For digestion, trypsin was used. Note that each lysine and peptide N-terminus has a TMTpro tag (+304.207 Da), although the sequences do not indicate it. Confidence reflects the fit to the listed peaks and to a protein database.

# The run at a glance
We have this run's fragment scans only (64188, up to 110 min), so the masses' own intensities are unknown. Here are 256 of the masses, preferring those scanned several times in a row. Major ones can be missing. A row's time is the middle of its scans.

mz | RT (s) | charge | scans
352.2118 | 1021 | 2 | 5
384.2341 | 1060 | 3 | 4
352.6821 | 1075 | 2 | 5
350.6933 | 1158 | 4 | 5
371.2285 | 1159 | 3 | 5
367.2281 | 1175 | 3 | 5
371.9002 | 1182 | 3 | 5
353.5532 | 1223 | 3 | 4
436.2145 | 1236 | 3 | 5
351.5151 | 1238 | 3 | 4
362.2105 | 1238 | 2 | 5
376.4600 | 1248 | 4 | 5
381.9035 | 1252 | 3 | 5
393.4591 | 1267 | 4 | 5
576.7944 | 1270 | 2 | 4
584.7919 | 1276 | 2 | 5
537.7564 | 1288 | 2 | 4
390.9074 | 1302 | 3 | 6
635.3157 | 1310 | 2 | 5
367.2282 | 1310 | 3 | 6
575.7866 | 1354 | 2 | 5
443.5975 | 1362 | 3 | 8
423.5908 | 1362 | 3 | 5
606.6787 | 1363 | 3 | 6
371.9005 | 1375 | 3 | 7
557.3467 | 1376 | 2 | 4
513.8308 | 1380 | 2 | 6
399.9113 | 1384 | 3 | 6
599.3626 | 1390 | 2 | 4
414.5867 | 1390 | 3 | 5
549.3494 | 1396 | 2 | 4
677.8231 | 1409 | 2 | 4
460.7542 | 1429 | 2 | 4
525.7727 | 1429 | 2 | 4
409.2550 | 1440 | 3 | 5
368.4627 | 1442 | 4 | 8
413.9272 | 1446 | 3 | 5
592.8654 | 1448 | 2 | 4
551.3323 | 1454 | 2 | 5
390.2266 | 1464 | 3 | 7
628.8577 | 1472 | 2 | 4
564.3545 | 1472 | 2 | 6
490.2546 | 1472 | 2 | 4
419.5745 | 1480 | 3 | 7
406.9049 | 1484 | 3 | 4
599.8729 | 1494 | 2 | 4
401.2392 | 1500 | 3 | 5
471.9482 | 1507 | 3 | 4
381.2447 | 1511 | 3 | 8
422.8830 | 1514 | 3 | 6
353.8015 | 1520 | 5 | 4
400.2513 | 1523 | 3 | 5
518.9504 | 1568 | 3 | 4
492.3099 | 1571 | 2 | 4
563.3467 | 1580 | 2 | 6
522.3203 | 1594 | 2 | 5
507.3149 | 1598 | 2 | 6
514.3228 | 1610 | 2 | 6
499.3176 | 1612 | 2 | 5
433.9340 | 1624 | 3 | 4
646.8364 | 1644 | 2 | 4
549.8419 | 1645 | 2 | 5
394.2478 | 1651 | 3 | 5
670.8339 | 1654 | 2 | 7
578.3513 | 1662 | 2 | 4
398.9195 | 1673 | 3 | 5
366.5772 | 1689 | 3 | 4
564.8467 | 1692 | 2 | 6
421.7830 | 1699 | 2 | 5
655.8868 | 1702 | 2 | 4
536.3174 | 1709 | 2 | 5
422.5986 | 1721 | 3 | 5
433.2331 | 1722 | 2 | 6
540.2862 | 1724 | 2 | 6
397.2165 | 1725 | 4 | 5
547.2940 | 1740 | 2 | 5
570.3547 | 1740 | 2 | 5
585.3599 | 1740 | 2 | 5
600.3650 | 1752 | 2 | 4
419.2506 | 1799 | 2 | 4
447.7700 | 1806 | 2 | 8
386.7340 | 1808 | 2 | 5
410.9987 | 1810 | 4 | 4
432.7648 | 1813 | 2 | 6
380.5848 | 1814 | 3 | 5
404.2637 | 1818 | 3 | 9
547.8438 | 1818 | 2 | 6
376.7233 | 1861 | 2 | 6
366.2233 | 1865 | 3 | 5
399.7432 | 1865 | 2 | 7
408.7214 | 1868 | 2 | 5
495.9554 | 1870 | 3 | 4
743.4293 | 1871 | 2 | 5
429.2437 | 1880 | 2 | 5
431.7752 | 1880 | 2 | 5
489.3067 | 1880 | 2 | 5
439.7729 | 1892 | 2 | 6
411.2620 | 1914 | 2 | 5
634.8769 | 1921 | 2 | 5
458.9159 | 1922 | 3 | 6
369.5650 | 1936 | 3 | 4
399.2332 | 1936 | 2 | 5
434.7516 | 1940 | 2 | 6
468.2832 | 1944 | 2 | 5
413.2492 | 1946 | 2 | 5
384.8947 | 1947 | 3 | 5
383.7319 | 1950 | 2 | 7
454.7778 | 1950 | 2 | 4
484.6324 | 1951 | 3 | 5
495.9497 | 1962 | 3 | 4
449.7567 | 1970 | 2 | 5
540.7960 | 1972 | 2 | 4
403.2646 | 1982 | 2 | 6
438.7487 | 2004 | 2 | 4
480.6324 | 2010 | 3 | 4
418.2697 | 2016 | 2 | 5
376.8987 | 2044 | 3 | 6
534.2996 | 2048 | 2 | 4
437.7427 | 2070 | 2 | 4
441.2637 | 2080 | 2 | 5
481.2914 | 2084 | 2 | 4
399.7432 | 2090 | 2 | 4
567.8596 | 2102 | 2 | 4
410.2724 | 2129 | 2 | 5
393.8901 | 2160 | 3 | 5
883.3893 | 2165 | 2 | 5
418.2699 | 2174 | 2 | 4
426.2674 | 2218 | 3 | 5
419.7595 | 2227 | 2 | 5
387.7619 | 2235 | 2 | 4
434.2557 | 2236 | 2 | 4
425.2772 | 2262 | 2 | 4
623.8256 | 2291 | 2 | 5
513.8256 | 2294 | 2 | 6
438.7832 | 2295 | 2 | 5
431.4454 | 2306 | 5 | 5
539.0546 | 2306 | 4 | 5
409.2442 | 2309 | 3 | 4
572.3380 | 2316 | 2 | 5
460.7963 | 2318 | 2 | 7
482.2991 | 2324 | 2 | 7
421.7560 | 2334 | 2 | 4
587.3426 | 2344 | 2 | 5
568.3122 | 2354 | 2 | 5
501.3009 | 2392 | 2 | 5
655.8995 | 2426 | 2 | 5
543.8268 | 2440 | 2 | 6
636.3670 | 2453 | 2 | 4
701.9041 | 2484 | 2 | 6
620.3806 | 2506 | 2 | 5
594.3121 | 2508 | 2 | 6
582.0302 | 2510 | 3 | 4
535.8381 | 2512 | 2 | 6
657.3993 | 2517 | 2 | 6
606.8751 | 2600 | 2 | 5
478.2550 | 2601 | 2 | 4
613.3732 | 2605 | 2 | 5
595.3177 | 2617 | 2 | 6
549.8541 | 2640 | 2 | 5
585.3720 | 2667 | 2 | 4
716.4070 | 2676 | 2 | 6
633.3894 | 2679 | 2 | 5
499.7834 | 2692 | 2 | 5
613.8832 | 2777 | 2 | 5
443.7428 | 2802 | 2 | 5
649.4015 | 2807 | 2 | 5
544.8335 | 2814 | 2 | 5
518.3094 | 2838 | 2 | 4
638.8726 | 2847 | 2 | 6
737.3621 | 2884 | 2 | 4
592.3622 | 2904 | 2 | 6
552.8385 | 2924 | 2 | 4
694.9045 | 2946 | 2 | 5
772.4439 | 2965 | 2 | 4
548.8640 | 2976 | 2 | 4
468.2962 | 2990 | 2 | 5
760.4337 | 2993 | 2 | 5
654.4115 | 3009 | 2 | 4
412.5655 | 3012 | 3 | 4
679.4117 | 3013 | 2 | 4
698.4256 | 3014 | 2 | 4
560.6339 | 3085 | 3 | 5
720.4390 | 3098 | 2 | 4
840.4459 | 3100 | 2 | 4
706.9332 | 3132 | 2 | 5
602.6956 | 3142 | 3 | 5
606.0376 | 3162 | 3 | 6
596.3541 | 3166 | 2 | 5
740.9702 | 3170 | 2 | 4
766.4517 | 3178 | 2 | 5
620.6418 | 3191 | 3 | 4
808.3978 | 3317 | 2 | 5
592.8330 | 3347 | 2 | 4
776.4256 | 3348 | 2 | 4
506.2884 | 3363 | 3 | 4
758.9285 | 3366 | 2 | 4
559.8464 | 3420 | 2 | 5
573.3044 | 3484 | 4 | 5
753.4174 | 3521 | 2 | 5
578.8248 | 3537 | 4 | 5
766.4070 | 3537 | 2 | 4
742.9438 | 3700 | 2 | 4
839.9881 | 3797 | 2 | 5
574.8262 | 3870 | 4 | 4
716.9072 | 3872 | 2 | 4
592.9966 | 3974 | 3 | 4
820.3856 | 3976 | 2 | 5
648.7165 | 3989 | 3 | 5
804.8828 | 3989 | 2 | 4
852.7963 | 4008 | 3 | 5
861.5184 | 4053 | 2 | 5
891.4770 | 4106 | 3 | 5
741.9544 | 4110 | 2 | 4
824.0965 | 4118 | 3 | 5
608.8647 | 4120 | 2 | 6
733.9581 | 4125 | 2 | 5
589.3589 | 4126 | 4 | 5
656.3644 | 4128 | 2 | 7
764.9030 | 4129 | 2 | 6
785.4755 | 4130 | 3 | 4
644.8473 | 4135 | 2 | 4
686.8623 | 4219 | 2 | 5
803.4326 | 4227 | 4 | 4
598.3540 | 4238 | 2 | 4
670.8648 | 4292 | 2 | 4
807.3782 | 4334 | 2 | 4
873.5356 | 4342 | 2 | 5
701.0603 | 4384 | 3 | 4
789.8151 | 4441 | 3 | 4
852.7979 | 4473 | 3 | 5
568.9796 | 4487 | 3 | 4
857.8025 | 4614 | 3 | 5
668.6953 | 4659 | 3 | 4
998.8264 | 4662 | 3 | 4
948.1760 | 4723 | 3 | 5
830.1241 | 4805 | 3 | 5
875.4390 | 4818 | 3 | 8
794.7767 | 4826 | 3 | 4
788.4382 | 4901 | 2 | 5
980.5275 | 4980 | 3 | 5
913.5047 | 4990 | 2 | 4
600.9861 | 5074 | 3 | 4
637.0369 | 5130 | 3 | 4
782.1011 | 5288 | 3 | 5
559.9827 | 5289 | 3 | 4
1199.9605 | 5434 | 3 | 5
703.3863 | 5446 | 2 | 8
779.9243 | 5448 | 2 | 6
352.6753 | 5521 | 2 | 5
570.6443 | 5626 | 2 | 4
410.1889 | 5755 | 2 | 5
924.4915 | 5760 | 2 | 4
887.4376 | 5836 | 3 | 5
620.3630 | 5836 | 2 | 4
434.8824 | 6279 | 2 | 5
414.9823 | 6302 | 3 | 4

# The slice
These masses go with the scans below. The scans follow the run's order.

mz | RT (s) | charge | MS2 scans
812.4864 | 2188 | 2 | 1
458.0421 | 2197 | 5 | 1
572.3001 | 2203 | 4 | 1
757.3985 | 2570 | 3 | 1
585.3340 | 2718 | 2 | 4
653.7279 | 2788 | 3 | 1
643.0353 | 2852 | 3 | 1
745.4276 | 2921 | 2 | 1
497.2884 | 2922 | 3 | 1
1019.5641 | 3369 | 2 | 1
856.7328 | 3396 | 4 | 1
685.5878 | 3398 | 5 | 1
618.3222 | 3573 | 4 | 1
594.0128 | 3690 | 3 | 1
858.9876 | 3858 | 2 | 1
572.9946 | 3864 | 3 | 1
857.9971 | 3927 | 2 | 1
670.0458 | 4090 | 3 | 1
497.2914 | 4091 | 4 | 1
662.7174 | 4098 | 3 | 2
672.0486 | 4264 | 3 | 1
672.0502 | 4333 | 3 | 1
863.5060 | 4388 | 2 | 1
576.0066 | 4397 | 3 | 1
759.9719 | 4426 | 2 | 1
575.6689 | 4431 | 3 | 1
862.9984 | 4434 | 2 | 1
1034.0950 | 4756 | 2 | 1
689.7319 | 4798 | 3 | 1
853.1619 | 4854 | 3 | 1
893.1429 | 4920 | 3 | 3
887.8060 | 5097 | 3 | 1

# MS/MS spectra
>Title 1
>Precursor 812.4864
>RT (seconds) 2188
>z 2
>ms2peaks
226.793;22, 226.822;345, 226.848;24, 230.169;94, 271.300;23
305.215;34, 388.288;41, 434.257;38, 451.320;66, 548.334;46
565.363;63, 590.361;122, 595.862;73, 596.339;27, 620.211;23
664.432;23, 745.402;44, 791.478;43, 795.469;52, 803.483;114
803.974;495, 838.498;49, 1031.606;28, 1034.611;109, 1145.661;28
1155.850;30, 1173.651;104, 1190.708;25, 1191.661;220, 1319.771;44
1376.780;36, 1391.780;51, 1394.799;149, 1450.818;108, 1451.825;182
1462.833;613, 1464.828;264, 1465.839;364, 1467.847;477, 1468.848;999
Identified fragments: 451.32 y1+, 565.36 y2+, 664.43 y3+, 838.50 y5+, 1034.61 y7+, 1190.71 y8+, 595.86 y8++, 434.26 b1+, 590.36 b2+, 1173.65 b8+, 548.33 y2-NH3+, 1145.66 a8+, 803.48 prec-H2O++, 803.97 prec-NH3++, 305.22 tag ion
ID: ERPVSSVNK 0.99

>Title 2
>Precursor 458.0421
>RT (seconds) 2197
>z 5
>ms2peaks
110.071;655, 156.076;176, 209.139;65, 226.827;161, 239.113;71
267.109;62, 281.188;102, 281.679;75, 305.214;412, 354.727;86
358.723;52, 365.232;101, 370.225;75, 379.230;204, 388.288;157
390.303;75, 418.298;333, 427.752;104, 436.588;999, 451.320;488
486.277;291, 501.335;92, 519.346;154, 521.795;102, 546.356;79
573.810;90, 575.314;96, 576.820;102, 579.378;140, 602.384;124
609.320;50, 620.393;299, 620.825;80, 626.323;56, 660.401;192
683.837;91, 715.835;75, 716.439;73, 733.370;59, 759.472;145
Identified fragments: 451.32 y1+, 579.38 y2+, 716.44 y3+, 358.72 y3++, 715.84 y9++, 418.30 b1+, 519.35 b2+, 620.39 b3+, 379.23 b4++, 486.28 b6++, 521.80 b7++, 281.68 y2-NH3++, 683.84 y9-CH4SO++, 501.34 b2-H2O+, 602.38 b3-H2O+, 370.23 b4-H2O++, 390.30 a1+, 239.11 internal-TH, 267.11 internal-HE, 110.07 immonium H, 305.21 tag ion
ID: LTTHVDAM(+15.99)DHEHQK 0.99

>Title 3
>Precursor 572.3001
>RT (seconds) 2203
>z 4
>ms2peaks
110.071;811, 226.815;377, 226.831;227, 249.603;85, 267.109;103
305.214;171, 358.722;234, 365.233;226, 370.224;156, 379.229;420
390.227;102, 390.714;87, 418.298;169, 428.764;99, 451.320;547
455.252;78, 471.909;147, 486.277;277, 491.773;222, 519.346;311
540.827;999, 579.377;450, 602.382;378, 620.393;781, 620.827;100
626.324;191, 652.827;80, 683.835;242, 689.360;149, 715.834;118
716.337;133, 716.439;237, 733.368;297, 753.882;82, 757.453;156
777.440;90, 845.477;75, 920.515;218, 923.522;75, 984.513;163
Same neutral mass as scan 2, at another charge and at about the same time. Recurring here: that scan's b3+, b4++, b6++, y1+, y2+, y3+, y3++ and y9++.
Identified fragments: 451.32 y1+, 579.38 y2+, 716.44 y3+, 358.72 y3++, 845.48 y4+, 491.77 y5++, 715.83 y9++, 418.30 b1+, 519.35 b2+, 620.39 b3+, 757.45 b4+, 379.23 b4++, 428.76 b5++, 486.28 b6++, 652.83 b9++, 683.84 y9-CH4SO++, 602.38 b3-H2O+, 370.22 b4-H2O++, 267.11 internal-HE, 110.07 immonium H, 305.21 tag ion, 716.34 y9++ M+1
ID: LTTHVDAM(+15.99)DHEHQK 0.99

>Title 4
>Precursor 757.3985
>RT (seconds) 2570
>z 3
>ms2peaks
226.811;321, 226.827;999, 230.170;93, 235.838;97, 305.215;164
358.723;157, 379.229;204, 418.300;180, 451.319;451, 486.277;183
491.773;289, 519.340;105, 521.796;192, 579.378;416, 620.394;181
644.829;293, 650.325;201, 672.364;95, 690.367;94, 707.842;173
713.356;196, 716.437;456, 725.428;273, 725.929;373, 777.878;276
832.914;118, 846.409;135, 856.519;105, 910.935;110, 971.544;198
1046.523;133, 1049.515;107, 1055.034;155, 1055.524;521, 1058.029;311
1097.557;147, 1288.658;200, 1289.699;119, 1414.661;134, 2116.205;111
Against scan 3, this peptide measures about 16.00 Da lighter. The peaks in common include that scan's b3+, b4++, b6++, y1+, y2+, y3+, y3++ and y5++. Moved by the same mass, divided by the ion's charge: scan 3's b9++ to 644.83, y9++ to 707.84.
Identified fragments: 451.32 y1+, 579.38 y2+, 716.44 y3+, 358.72 y3++, 491.77 y5++, 1097.56 y6+, 650.33 y8++, 1414.66 y9+, 707.84 y9++, 418.30 b1+, 519.34 b2+, 620.39 b3+, 379.23 b4++, 856.52 b5+, 971.54 b6+, 486.28 b6++, 521.80 b7++, 1288.66 b9+, 644.83 b9++, 713.36 b10++, 777.88 b11++, 846.41 b12++, 305.22 tag ion
ID: LTTHVDAMDHEHQK 0.99

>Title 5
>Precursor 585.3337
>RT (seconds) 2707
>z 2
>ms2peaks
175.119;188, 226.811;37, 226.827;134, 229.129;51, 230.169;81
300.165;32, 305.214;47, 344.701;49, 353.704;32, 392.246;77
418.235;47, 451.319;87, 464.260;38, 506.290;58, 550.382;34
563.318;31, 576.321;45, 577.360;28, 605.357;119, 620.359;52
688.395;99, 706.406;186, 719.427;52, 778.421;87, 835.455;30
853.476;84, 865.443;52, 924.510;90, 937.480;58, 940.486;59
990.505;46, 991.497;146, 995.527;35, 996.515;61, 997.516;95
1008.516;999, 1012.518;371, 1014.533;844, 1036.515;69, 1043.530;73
Identified fragments: 175.12 y1+, 464.26 y4+, 778.42 y8+, 392.25 b1+, 506.29 b3+, 605.36 b4+, 706.41 b5+, 853.48 b6+, 924.51 b7+, 229.13 y2-NH3+, 300.17 y3-NH3+, 688.40 b5-H2O+, 835.46 b6-H2O+, 577.36 a4+, 576.32 prec-H2O++, 305.21 tag ion
ID: SGGVTFAAR 0.99

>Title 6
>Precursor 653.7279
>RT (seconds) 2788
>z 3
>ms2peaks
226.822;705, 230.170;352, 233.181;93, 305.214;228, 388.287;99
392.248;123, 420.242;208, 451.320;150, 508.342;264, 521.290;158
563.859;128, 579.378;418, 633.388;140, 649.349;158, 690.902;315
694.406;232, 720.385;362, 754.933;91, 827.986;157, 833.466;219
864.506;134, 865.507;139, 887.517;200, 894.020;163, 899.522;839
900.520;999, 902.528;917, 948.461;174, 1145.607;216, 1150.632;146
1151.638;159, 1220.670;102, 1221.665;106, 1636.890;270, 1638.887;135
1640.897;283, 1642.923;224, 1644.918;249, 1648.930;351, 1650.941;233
Identified fragments: 451.32 y1+, 508.34 y2+, 579.38 y3+, 694.41 y4+, 563.86 y5++, 392.25 b1+, 521.29 b2+, 649.35 b3+, 720.39 b4+, 833.47 b5+, 633.39 b6++, 690.90 b7++, 754.93 b9++, 305.21 tag ion
ID: SEQAIKDAGK 0.99

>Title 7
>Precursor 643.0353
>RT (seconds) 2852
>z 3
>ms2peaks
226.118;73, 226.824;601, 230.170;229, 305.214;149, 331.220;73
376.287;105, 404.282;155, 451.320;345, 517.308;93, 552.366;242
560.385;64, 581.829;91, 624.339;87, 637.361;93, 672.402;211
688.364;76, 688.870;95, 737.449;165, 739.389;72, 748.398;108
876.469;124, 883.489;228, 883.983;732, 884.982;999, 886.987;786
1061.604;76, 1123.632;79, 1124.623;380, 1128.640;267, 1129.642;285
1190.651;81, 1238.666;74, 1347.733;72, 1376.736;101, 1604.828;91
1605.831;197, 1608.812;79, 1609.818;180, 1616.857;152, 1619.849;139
Identified fragments: 451.32 y1+, 552.37 y2+, 737.45 y4+, 1238.67 y8+, 404.28 b1+, 560.39 b2+, 1061.60 b6+, 1190.65 b7+, 624.34 b8++, 688.36 b9++, 672.40 b3-NH3+, 376.29 a1+, 637.36 prec-NH3+++, 305.21 tag ion, 688.87 b9++ M+1
ID: VREPQFEGQTK 0.99

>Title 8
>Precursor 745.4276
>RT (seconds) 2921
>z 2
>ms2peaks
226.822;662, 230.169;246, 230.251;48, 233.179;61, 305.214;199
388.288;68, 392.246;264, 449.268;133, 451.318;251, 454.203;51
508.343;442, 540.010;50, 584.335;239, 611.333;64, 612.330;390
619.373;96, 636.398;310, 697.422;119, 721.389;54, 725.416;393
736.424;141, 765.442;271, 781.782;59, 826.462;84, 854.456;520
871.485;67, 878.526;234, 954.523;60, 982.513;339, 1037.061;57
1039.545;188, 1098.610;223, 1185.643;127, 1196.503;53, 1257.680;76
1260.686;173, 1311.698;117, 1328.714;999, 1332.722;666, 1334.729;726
Identified fragments: 451.32 y1+, 508.34 y2+, 636.40 y3+, 765.44 y4+, 878.53 y5+, 1098.61 y7+, 392.25 b1+, 449.27 b2+, 612.33 b3+, 725.42 b4+, 854.46 b5+, 982.51 b6+, 1039.55 b7+, 619.37 y3-NH3+, 584.34 a3+, 697.42 a4+, 826.46 a5+, 954.52 a6+, 736.42 prec-H2O++, 305.21 tag ion
ID: SGYLEQGK 0.99

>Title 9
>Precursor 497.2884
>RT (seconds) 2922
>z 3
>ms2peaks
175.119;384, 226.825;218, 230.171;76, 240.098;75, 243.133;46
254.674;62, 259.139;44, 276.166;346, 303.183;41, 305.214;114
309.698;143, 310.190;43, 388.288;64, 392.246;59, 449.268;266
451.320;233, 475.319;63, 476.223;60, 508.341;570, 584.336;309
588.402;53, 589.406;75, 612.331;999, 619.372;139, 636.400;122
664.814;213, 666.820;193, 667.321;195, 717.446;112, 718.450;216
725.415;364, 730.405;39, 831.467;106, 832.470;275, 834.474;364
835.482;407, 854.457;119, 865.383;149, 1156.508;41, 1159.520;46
The same neutral mass as scan 8, at another charge and at about the same time. Shared peaks include that scan's b1+, b2+, b3+, b4+, b5+, y1+, y2+ and y3+.
Identified fragments: 451.32 y1+, 508.34 y2+, 254.67 y2++, 636.40 y3+, 392.25 b1+, 449.27 b2+, 612.33 b3+, 725.42 b4+, 854.46 b5+, 619.37 y3-NH3+, 310.19 y3-NH3++, 584.34 a3+, 243.13 internal-LE, 305.21 tag ion
ID: SGYLEQGK 0.99

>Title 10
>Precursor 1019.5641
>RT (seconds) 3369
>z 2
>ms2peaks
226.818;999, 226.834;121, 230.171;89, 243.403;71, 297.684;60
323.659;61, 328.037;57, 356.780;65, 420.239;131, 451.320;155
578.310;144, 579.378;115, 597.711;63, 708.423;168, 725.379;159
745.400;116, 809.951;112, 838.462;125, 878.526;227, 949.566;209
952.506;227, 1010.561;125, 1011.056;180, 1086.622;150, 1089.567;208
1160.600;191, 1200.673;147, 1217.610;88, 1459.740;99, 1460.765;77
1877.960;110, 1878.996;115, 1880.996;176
Identified fragments: 451.32 y1+, 579.38 y2+, 708.42 y3+, 878.53 y5+, 949.57 y6+, 1086.62 y7+, 1200.67 y8+, 809.95 y12++, 420.24 b1+, 578.31 b3+, 725.38 b4+, 838.46 b5+, 952.51 b6+, 1089.57 b7+, 1160.60 b8+, 1217.61 b9+, 1459.74 b11+, 1010.56 prec-H2O++, 1011.06 prec-NH3++
ID: DGTFINHAGLEQK 0.99

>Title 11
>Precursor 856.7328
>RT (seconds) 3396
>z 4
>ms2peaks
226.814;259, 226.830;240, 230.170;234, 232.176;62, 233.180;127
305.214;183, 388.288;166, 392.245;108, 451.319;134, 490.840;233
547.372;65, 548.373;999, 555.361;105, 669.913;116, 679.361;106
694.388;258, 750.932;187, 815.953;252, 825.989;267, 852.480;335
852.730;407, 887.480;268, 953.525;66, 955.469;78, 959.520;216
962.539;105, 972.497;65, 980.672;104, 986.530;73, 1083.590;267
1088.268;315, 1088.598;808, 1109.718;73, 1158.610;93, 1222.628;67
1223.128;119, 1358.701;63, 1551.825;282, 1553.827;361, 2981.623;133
Identified fragments: 451.32 y1+, 548.37 y2+, 980.67 y3+, 490.84 y3++, 1109.72 y4+, 555.36 y4++, 669.91 y6++, 825.99 y9++, 962.54 y12++, 392.25 b1+, 679.36 b4+, 955.47 b6+, 694.39 b7++, 750.93 b8++, 887.48 b11++, 986.53 b13++, 1222.63 b17++, 959.52 b18+++, 953.53 y12-H2O++, 852.48 prec-NH3++++, 305.21 tag ion, 852.73 prec-NH3++++ M+1, 1223.13 b17++ M+1
ID: SGTEEFKLEGSPTNTQEKPK 0.99

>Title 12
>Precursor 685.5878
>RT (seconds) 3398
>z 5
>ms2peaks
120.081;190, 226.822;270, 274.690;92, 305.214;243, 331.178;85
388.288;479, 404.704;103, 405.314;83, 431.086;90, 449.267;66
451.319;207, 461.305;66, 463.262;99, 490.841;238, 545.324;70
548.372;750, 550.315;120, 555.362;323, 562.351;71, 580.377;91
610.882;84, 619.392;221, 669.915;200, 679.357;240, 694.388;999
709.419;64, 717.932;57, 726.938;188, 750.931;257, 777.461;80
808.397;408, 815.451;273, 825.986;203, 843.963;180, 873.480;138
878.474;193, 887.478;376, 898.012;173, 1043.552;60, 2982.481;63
The same neutral mass as scan 11, at another charge and at about the same time. Shared peaks include scan 11's b8++, b11++, y1+, y2+, y3++, y4++, y6++ and y9++.
Identified fragments: 451.32 y1+, 548.37 y2+, 274.69 y2++, 490.84 y3++, 555.36 y4++, 619.39 y5++, 669.92 y6++, 726.94 y7++, 777.46 y8++, 825.99 y9++, 898.01 y11++, 449.27 b2+, 550.32 b3+, 679.36 b4+, 808.40 b5+, 694.39 b7++, 750.93 b8++, 815.45 b9++, 843.96 b10++, 887.48 b11++, 1043.55 b14++, 610.88 y5-NH3++, 717.93 y7-H2O++, 878.47 b11-H2O++, 562.35 internal-EK, 580.38 internal-FK, 709.42 internal-EFK, 120.08 immonium F, 305.21 tag ion
ID: SGTEEFKLEGSPTNTQEKPK 0.99

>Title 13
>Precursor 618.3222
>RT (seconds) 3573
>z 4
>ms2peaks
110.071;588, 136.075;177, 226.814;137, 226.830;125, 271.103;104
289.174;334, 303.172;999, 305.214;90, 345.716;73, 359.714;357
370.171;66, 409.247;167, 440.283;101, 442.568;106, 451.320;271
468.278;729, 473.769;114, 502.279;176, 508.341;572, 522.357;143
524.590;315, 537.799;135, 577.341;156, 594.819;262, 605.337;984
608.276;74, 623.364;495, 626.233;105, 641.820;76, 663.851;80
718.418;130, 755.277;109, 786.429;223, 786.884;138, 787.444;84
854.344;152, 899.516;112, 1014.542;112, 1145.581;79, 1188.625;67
Identified fragments: 451.32 y1+, 508.34 y2+, 623.36 y3+, 786.43 y4+, 899.52 y5+, 1014.54 y6+, 1145.58 y7+, 641.82 y8++, 468.28 b1+, 605.34 b2+, 303.17 b2++, 718.42 b3+, 359.71 b3++, 409.25 b4++, 473.77 b5++, 502.28 b6++, 537.80 b7++, 1188.63 b8+, 594.82 b8++, 442.57 b9+++, 524.59 b11+++, 440.28 a1+, 577.34 a2+, 110.07 immonium H, 136.08 immonium Y, 305.21 tag ion
ID: YHIVEGANHMDLYDGK 0.99

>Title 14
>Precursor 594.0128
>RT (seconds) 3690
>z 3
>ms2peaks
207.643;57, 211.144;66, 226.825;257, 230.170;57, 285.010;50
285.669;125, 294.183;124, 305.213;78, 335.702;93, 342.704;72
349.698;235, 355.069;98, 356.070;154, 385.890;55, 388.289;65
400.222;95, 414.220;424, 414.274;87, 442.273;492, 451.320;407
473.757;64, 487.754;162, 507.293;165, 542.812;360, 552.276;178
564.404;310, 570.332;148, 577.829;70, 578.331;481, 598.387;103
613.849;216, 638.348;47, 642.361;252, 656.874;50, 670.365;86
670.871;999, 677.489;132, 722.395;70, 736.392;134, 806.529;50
Identified fragments: 451.32 y1+, 564.40 y2+, 677.49 y3+, 806.53 y4+, 442.27 b1+, 570.33 b2+, 285.67 b2++, 349.70 b3++, 414.22 b4++, 487.75 b5++, 552.28 b6++, 414.27 a1+, 305.21 tag ion
ID: HQQEFEILK 0.99

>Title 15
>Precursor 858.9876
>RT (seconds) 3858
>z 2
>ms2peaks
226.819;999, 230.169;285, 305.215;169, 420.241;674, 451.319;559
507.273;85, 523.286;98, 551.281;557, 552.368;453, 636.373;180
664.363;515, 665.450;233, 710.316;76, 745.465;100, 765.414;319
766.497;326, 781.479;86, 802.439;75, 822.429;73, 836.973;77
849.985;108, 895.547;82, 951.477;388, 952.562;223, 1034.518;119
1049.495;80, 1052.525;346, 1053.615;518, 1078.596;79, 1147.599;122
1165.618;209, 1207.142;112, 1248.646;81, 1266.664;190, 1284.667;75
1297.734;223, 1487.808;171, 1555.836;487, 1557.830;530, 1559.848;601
Identified fragments: 451.32 y1+, 552.37 y2+, 665.45 y3+, 766.50 y4+, 895.55 y5+, 952.56 y6+, 1053.62 y7+, 1297.73 y9+, 420.24 b1+, 551.28 b2+, 664.36 b3+, 765.41 b4+, 822.43 b5+, 951.48 b6+, 1052.53 b7+, 1165.62 b8+, 1266.66 b9+, 1034.52 b7-H2O+, 1147.60 b8-H2O+, 1248.65 b9-H2O+, 523.29 a2+, 636.37 a3+, 849.99 prec-H2O++, 305.22 tag ion
ID: DMITGETLTK 0.99

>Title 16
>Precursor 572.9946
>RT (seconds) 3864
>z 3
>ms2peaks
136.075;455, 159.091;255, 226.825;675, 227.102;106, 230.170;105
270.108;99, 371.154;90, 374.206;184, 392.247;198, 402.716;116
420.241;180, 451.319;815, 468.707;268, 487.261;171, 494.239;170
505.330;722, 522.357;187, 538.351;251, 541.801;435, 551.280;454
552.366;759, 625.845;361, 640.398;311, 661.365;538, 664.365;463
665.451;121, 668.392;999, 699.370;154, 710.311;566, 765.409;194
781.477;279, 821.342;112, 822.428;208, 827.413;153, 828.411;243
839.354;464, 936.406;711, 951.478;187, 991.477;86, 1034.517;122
Same neutral mass as scan 15, at another charge and at about the same time. Recurring here: scan 15's b2+, b3+, b4+, b5+, b6+, y1+, y2+ and y3+.
Identified fragments: 451.32 y1+, 552.37 y2+, 665.45 y3+, 420.24 b1+, 551.28 b2+, 664.37 b3+, 765.41 b4+, 822.43 b5+, 951.48 b6+, 1034.52 b7-H2O+, 392.25 a1+
ID: DMITGETLTK 0.99

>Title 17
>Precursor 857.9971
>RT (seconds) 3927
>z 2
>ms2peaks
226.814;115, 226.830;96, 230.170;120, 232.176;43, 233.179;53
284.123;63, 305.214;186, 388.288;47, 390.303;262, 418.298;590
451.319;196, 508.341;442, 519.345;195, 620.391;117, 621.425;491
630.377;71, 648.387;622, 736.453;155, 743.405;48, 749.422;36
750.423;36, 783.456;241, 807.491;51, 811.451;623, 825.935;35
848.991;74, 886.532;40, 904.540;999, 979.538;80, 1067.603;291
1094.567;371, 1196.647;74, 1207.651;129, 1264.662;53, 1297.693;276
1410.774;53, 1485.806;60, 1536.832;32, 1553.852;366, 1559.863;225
Identified fragments: 451.32 y1+, 508.34 y2+, 621.43 y3+, 736.45 y4+, 807.49 y5+, 904.54 y6+, 1067.60 y7+, 1196.65 y8+, 1297.69 y9+, 418.30 b1+, 519.35 b2+, 648.39 b3+, 811.45 b4+, 979.54 b6+, 1094.57 b7+, 1207.65 b8+, 1264.66 b9+, 886.53 y6-H2O+, 630.38 b3-H2O+, 390.30 a1+, 620.39 a3+, 783.46 a4+, 848.99 prec-H2O++, 284.12 internal-PAD, 305.21 tag ion
ID: ITEYPADIGK 0.99

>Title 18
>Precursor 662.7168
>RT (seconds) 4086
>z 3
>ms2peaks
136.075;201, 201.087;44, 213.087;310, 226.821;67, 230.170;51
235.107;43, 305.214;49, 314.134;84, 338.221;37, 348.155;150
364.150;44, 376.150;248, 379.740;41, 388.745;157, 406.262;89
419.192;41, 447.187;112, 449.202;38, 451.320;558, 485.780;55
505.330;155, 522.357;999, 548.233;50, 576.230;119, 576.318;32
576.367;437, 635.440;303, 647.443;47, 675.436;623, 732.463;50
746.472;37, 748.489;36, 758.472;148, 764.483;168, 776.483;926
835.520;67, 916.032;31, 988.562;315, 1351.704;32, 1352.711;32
Identified fragments: 451.32 y1+, 522.36 y2+, 635.44 y3+, 764.48 y4+, 835.52 y5+, 406.26 b1+, 505.33 b2+, 576.37 b3+, 675.44 b4+, 776.48 b5+, 988.56 b7+, 1351.70 b10+, 746.47 y4-H2O+, 758.47 b5-H2O+, 647.44 a4+, 748.49 a5+, 201.09 internal-AE, 213.09 internal-PD, 235.11 internal-YA, 314.13 internal-TPD, 364.15 internal-YAE, 376.15 internal-PDY, 447.19 internal-PDYA, 576.23 internal-PDYAE, 136.08 immonium Y, 305.21 tag ion, 1352.71 b10+ M+1
ID: TVAVTPDYAEIAK 0.99

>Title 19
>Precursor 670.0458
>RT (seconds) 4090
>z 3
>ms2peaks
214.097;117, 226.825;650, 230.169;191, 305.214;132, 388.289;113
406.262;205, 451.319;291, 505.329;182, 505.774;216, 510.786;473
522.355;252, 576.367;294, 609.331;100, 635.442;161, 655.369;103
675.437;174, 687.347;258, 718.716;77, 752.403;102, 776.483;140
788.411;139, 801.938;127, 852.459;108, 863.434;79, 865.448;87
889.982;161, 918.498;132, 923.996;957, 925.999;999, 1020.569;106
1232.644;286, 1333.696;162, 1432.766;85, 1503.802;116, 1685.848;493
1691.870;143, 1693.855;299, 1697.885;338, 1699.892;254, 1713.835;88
Identified fragments: no assignments
ID: unassigned

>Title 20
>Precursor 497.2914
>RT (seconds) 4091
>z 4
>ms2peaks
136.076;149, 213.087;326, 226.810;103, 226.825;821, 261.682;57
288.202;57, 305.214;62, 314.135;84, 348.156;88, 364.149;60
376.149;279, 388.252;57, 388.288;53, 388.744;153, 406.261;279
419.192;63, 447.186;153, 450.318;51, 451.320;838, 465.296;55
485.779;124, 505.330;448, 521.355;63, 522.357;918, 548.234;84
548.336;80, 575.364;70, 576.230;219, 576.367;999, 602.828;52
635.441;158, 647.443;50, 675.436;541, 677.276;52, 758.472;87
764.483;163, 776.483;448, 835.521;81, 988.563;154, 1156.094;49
Same neutral mass as scan 18, at another charge and at about the same time. The peaks in common include scan 18's b4+, b5+, b7+, y1+, y2+, y3+, y4+ and y5+.
Identified fragments: 451.32 y1+, 522.36 y2+, 261.68 y2++, 635.44 y3+, 764.48 y4+, 835.52 y5+, 406.26 b1+, 505.33 b2+, 576.37 b3+, 675.44 b4+, 776.48 b5+, 988.56 b7+, 758.47 b5-H2O+, 647.44 a4+, 213.09 internal-PD, 314.14 internal-TPD, 364.15 internal-YAE, 376.15 internal-PDY, 447.19 internal-PDYA, 576.23 internal-PDYAE, 136.08 immonium Y, 305.21 tag ion
ID: TVAVTPDYAEIAK 0.99

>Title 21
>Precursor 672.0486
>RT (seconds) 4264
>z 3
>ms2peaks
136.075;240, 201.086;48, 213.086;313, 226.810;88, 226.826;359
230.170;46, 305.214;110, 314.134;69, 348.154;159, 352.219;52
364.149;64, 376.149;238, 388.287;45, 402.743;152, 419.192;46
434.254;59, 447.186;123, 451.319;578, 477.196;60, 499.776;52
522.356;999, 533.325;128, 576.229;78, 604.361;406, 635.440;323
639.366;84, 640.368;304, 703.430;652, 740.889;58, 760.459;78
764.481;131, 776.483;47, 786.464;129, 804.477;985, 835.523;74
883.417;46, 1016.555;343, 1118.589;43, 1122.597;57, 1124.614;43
Against scan 20, this peptide measures about 27.99 Da heavier. Recurring here: that scan's y1+, y2+, y3+, y4+ and y5+. Moved by the same mass: that scan's b1+ to 434.25, b2+ to 533.33, b3+ to 604.36, b4+ to 703.43, b5+ to 804.48.
Identified fragments: 451.32 y1+, 522.36 y2+, 635.44 y3+, 764.48 y4+, 835.52 y5+, 434.25 b1+, 533.33 b2+, 604.36 b3+, 703.43 b4+, 804.48 b5+, 1016.56 b7+, 786.46 b5-H2O+, 776.48 a5+, 201.09 internal-AE, 213.09 internal-PD, 314.13 internal-TPD, 364.15 internal-YAE, 376.15 internal-PDY, 447.19 internal-PDYA, 477.20 internal-TPDY, 576.23 internal-PDYAE, 136.08 immonium Y, 305.21 tag ion
ID: T(+27.99)VAVTPDYAEIAK 0.90

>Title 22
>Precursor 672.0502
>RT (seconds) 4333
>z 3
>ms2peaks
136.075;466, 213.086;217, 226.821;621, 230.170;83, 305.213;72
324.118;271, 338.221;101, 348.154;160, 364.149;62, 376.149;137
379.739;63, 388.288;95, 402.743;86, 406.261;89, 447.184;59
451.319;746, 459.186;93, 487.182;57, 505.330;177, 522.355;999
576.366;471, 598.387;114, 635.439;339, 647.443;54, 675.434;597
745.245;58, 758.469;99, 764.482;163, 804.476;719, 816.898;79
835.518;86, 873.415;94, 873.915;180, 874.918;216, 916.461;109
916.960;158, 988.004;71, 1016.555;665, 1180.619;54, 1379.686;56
Same precursor as scan 21. A modification may sit on another residue here, which would move the fragments between the two sites. Recurring here: that scan's b5+, b7+, y1+, y2+, y3+, y4+ and y5+.
Identified fragments: 451.32 y1+, 522.36 y2+, 635.44 y3+, 764.48 y4+, 835.52 y5+, 406.26 b1+, 505.33 b2+, 576.37 b3+, 675.43 b4+, 804.48 b5+, 1016.56 b7+, 1379.69 b10+, 647.44 a4+, 213.09 internal-PD, 364.15 internal-YAE, 376.15 internal-PDY, 447.18 internal-PDYA, 136.08 immonium Y, 305.21 tag ion
ID: TVAVT(+27.99)PDYAEIAK 0.90

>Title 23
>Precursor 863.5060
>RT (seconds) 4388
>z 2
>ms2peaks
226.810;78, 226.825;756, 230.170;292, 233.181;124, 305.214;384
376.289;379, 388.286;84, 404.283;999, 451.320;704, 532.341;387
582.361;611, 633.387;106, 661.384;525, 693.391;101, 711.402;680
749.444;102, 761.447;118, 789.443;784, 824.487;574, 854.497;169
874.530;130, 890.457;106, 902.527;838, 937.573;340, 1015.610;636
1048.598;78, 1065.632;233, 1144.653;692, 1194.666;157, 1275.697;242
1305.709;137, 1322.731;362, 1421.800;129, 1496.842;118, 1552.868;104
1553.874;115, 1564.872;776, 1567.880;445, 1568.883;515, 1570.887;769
Identified fragments: 451.32 y1+, 582.36 y2+, 711.40 y3+, 824.49 y4+, 937.57 y5+, 1065.63 y6+, 1194.67 y7+, 1322.73 y8+, 404.28 b1+, 532.34 b2+, 661.38 b3+, 789.44 b4+, 902.53 b5+, 1015.61 b6+, 1144.65 b7+, 1275.70 b8+, 693.39 y3-H2O+, 1048.60 y6-NH3+, 1305.71 y8-NH3+, 376.29 a1+, 633.39 a3+, 761.45 a4+, 874.53 a5+, 854.50 prec-H2O++, 305.21 tag ion
ID: VQEQLLEMK 0.99

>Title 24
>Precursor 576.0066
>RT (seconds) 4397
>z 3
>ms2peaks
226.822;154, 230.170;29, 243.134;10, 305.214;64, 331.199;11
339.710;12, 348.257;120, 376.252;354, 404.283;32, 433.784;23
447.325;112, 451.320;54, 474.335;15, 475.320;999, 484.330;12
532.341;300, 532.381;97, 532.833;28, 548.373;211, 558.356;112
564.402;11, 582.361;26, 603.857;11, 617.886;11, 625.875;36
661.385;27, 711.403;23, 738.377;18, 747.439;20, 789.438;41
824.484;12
Same neutral mass as scan 23, at another charge and at about the same time. The peaks in common include scan 23's b1+, b2+, b3+, b4+, y1+, y2+, y3+ and y4+.
Identified fragments: 451.32 y1+, 582.36 y2+, 711.40 y3+, 824.48 y4+, 404.28 b1+, 532.34 b2+, 661.39 b3+, 789.44 b4+, 305.21 tag ion
ID: VQEQLLEMK 0.99

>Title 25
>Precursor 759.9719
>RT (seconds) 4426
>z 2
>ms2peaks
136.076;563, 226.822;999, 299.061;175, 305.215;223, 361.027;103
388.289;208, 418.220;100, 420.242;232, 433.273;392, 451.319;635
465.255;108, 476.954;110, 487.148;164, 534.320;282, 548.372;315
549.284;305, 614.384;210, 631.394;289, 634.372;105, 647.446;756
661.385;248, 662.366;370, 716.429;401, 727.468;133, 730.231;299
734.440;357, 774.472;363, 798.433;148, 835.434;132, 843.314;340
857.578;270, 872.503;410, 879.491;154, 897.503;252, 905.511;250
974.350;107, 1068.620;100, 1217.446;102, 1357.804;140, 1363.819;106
Identified fragments: 451.32 y1+, 647.45 y3+, 857.58 y5+, 420.24 b1+, 549.28 b2+, 662.37 b3+, 872.50 b5+, 1068.62 b7+, 634.37 a3+, 305.22 tag ion
ID: DELPIPVK 0.95

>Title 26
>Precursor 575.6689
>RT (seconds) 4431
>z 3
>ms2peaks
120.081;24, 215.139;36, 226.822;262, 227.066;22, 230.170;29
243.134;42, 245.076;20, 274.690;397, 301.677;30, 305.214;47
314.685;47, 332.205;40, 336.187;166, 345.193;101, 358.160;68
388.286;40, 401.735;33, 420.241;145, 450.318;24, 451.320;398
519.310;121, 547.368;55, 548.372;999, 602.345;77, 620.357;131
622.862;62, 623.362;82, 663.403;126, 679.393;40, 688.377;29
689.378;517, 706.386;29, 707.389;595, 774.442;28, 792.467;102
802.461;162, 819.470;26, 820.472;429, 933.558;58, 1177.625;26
Identified fragments: 451.32 y1+, 548.37 y2+, 274.69 y2++, 663.40 y3+, 332.21 y3++, 420.24 b1+, 519.31 b2+, 620.36 b3+, 707.39 b4+, 820.47 b5+, 933.56 b6+, 1177.63 b8+, 602.35 b3-H2O+, 689.38 b4-H2O+, 802.46 b5-H2O+, 679.39 a4+, 215.14 internal-LE-CO, 227.07 internal-ED-H2O, 243.13 internal-LE, 245.08 internal-ED, 358.16 internal-LED, 305.21 tag ion
ID: DVTSLLEDPK 0.99

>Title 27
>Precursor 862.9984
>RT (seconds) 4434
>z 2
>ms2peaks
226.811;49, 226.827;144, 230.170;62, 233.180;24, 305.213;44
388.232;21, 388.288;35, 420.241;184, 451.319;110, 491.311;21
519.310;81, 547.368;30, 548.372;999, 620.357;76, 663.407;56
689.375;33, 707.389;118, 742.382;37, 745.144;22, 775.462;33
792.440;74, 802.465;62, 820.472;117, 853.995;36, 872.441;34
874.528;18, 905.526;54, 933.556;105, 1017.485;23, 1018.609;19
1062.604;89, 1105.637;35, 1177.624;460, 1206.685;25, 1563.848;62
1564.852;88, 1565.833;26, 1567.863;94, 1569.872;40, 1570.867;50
Same neutral mass as scan 26, at another charge and at about the same time. Recurring here: scan 26's b2+, b3+, b4+, b5+, b6+, b8+, y1+ and y2+.
Identified fragments: 451.32 y1+, 548.37 y2+, 792.44 y4+, 905.53 y5+, 1018.61 y6+, 1105.64 y7+, 1206.69 y8+, 420.24 b1+, 519.31 b2+, 620.36 b3+, 707.39 b4+, 820.47 b5+, 933.56 b6+, 1062.60 b7+, 1177.62 b8+, 689.38 b4-H2O+, 802.47 b5-H2O+, 491.31 a2+, 854.00 prec-H2O++, 305.21 tag ion
ID: DVTSLLEDPK 0.99

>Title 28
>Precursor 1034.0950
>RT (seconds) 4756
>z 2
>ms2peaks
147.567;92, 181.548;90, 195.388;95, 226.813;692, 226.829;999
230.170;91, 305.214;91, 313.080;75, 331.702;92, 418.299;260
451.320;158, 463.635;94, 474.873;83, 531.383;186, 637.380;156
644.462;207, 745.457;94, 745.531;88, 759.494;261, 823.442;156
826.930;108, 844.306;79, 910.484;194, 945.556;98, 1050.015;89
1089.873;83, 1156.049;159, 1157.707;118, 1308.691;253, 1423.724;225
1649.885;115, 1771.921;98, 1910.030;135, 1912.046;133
Identified fragments: 451.32 y1+, 637.38 y3+, 823.44 y5+, 910.48 y6+, 1308.69 y10+, 1423.72 y11+, 1649.89 y13+, 418.30 b1+, 531.38 b2+, 644.46 b3+, 759.49 b4+, 945.56 b6+, 1157.71 b8+, 305.21 tag ion
ID: LLIN(+0.98)GELVSGEGEK 0.99

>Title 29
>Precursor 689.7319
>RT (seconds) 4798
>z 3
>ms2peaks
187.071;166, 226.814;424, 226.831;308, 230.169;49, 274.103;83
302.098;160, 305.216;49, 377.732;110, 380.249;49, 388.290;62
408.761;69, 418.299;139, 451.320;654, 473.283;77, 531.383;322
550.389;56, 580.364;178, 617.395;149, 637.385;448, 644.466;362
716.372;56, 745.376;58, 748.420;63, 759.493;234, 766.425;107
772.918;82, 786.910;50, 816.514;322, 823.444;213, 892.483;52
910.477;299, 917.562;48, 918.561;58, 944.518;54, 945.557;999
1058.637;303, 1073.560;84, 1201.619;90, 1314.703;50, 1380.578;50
Same neutral mass as scan 28, in a different charge state. Shared peaks include that scan's b2+, b3+, b4+, b6+, y1+, y3+, y5+ and y6+.
Identified fragments: 451.32 y1+, 580.36 y2+, 637.39 y3+, 766.43 y4+, 823.44 y5+, 910.48 y6+, 418.30 b1+, 531.38 b2+, 644.47 b3+, 759.49 b4+, 816.51 b5+, 945.56 b6+, 1058.64 b7+, 748.42 y4-H2O+, 917.56 a6+, 187.07 internal-GE, 274.10 internal-SGE, 302.10 internal-N(+0.98)GE, 305.22 tag ion
ID: LLIN(+0.98)GELVSGEGEK 0.99

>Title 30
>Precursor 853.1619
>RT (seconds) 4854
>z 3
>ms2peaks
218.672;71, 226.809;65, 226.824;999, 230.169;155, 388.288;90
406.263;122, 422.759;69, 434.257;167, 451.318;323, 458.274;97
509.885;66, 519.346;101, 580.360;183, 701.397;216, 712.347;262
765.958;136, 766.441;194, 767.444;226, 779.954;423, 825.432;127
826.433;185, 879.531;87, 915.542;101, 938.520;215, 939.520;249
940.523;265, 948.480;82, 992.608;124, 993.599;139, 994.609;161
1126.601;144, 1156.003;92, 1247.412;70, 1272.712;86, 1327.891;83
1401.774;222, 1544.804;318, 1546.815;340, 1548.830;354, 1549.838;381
Identified fragments: no assignments
ID: no reliable match

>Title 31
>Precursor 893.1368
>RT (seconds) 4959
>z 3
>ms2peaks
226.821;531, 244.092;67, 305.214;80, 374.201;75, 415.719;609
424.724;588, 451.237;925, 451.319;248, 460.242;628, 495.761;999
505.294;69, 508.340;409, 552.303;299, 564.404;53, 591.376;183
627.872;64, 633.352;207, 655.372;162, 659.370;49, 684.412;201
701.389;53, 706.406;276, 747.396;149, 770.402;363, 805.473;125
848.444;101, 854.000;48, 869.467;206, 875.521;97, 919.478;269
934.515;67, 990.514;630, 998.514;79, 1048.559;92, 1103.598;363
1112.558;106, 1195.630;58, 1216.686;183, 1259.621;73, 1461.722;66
Identified fragments: 451.32 y1+, 508.34 y2+, 655.37 y3+, 770.40 y4+, 869.47 y5+, 998.51 y6+, 1112.56 y7+, 1259.62 y8+, 1461.72 y10+, 505.29 b2+, 633.35 b3+, 747.40 b4+, 848.44 b5+, 919.48 b6+, 990.51 b7+, 1103.60 b8+, 1216.69 b9+, 591.38 y3-CH4SO+, 706.41 y4-CH4SO+, 805.47 y5-CH4SO+, 934.52 y6-CH4SO+, 1048.56 y7-CH4SO+, 1195.63 y8-CH4SO+, 305.21 tag ion
ID: EAQNTAALLTTFNEVDM(+15.99)GK 0.99

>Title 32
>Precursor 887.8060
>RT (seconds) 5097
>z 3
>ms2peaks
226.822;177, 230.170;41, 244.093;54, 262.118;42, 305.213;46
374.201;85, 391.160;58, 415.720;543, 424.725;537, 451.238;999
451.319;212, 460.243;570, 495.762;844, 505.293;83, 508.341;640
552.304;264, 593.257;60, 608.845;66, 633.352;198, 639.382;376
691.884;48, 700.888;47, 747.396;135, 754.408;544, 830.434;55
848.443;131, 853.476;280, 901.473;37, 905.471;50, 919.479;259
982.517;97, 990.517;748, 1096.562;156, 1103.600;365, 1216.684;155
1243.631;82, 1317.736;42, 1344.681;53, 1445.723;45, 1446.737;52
Relative to scan 31, the neutral mass is about 15.99 Da lighter. Recurring here: that scan's b4+, b5+, b6+, b7+, b8+, b9+, y1+ and y2+. Shifted by that mass: that scan's y3+ to 639.38, y4+ to 754.41, y5+ to 853.48, y6+ to 982.52, y7+ to 1096.56.
Identified fragments: 451.32 y1+, 508.34 y2+, 639.38 y3+, 754.41 y4+, 853.48 y5+, 982.52 y6+, 1096.56 y7+, 1243.63 y8+, 1344.68 y9+, 1445.72 y10+, 505.29 b2+, 633.35 b3+, 747.40 b4+, 848.44 b5+, 919.48 b6+, 990.52 b7+, 1103.60 b8+, 1216.68 b9+, 1317.74 b10+, 830.43 b5-H2O+, 901.47 b6-H2O+, 244.09 internal-NE, 262.12 internal-FN, 391.16 internal-FNE, 305.21 tag ion, 1446.74 y10+ M+1
ID: EAQNTAALLTTFNEVDMGK 0.99

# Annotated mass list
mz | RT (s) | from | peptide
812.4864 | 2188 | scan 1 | ERPVSSVNK
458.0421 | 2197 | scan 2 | LTTHVDAM(+15.99)DHEHQK
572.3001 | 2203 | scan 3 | LTTHVDAM(+15.99)DHEHQK
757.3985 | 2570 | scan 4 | LTTHVDAMDHEHQK
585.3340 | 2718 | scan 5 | SGGVTFAAR
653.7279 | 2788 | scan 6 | SEQAIKDAGK
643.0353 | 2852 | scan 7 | VREPQFEGQTK
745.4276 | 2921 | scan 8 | SGYLEQGK
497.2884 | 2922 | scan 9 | SGYLEQGK
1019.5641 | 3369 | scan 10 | DGTFINHAGLEQK
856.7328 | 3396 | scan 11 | SGTEEFKLEGSPTNTQEKPK
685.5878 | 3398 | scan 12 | SGTEEFKLEGSPTNTQEKPK
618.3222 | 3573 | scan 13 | YHIVEGANHMDLYDGK
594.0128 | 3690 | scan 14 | HQQEFEILK
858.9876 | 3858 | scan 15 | DMITGETLTK
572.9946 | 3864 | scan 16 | DMITGETLTK
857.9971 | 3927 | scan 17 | ITEYPADIGK
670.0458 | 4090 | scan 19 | unknown
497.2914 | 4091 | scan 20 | TVAVTPDYAEIAK
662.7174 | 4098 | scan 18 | TVAVTPDYAEIAK
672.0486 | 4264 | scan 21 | T(+27.99)VAVTPDYAEIAK
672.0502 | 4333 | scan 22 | TVAVT(+27.99)PDYAEIAK
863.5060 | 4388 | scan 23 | VQEQLLEMK
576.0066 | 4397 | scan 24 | VQEQLLEMK
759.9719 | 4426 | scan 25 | DELPIPVK
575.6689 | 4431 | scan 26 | DVTSLLEDPK
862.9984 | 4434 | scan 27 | DVTSLLEDPK
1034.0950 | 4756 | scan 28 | LLIN(+0.98)GELVSGEGEK
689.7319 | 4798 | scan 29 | LLIN(+0.98)GELVSGEGEK
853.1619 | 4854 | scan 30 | unknown
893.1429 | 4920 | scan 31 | EAQNTAALLTTFNEVDM(+15.99)GK
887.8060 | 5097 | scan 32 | EAQNTAALLTTFNEVDMGK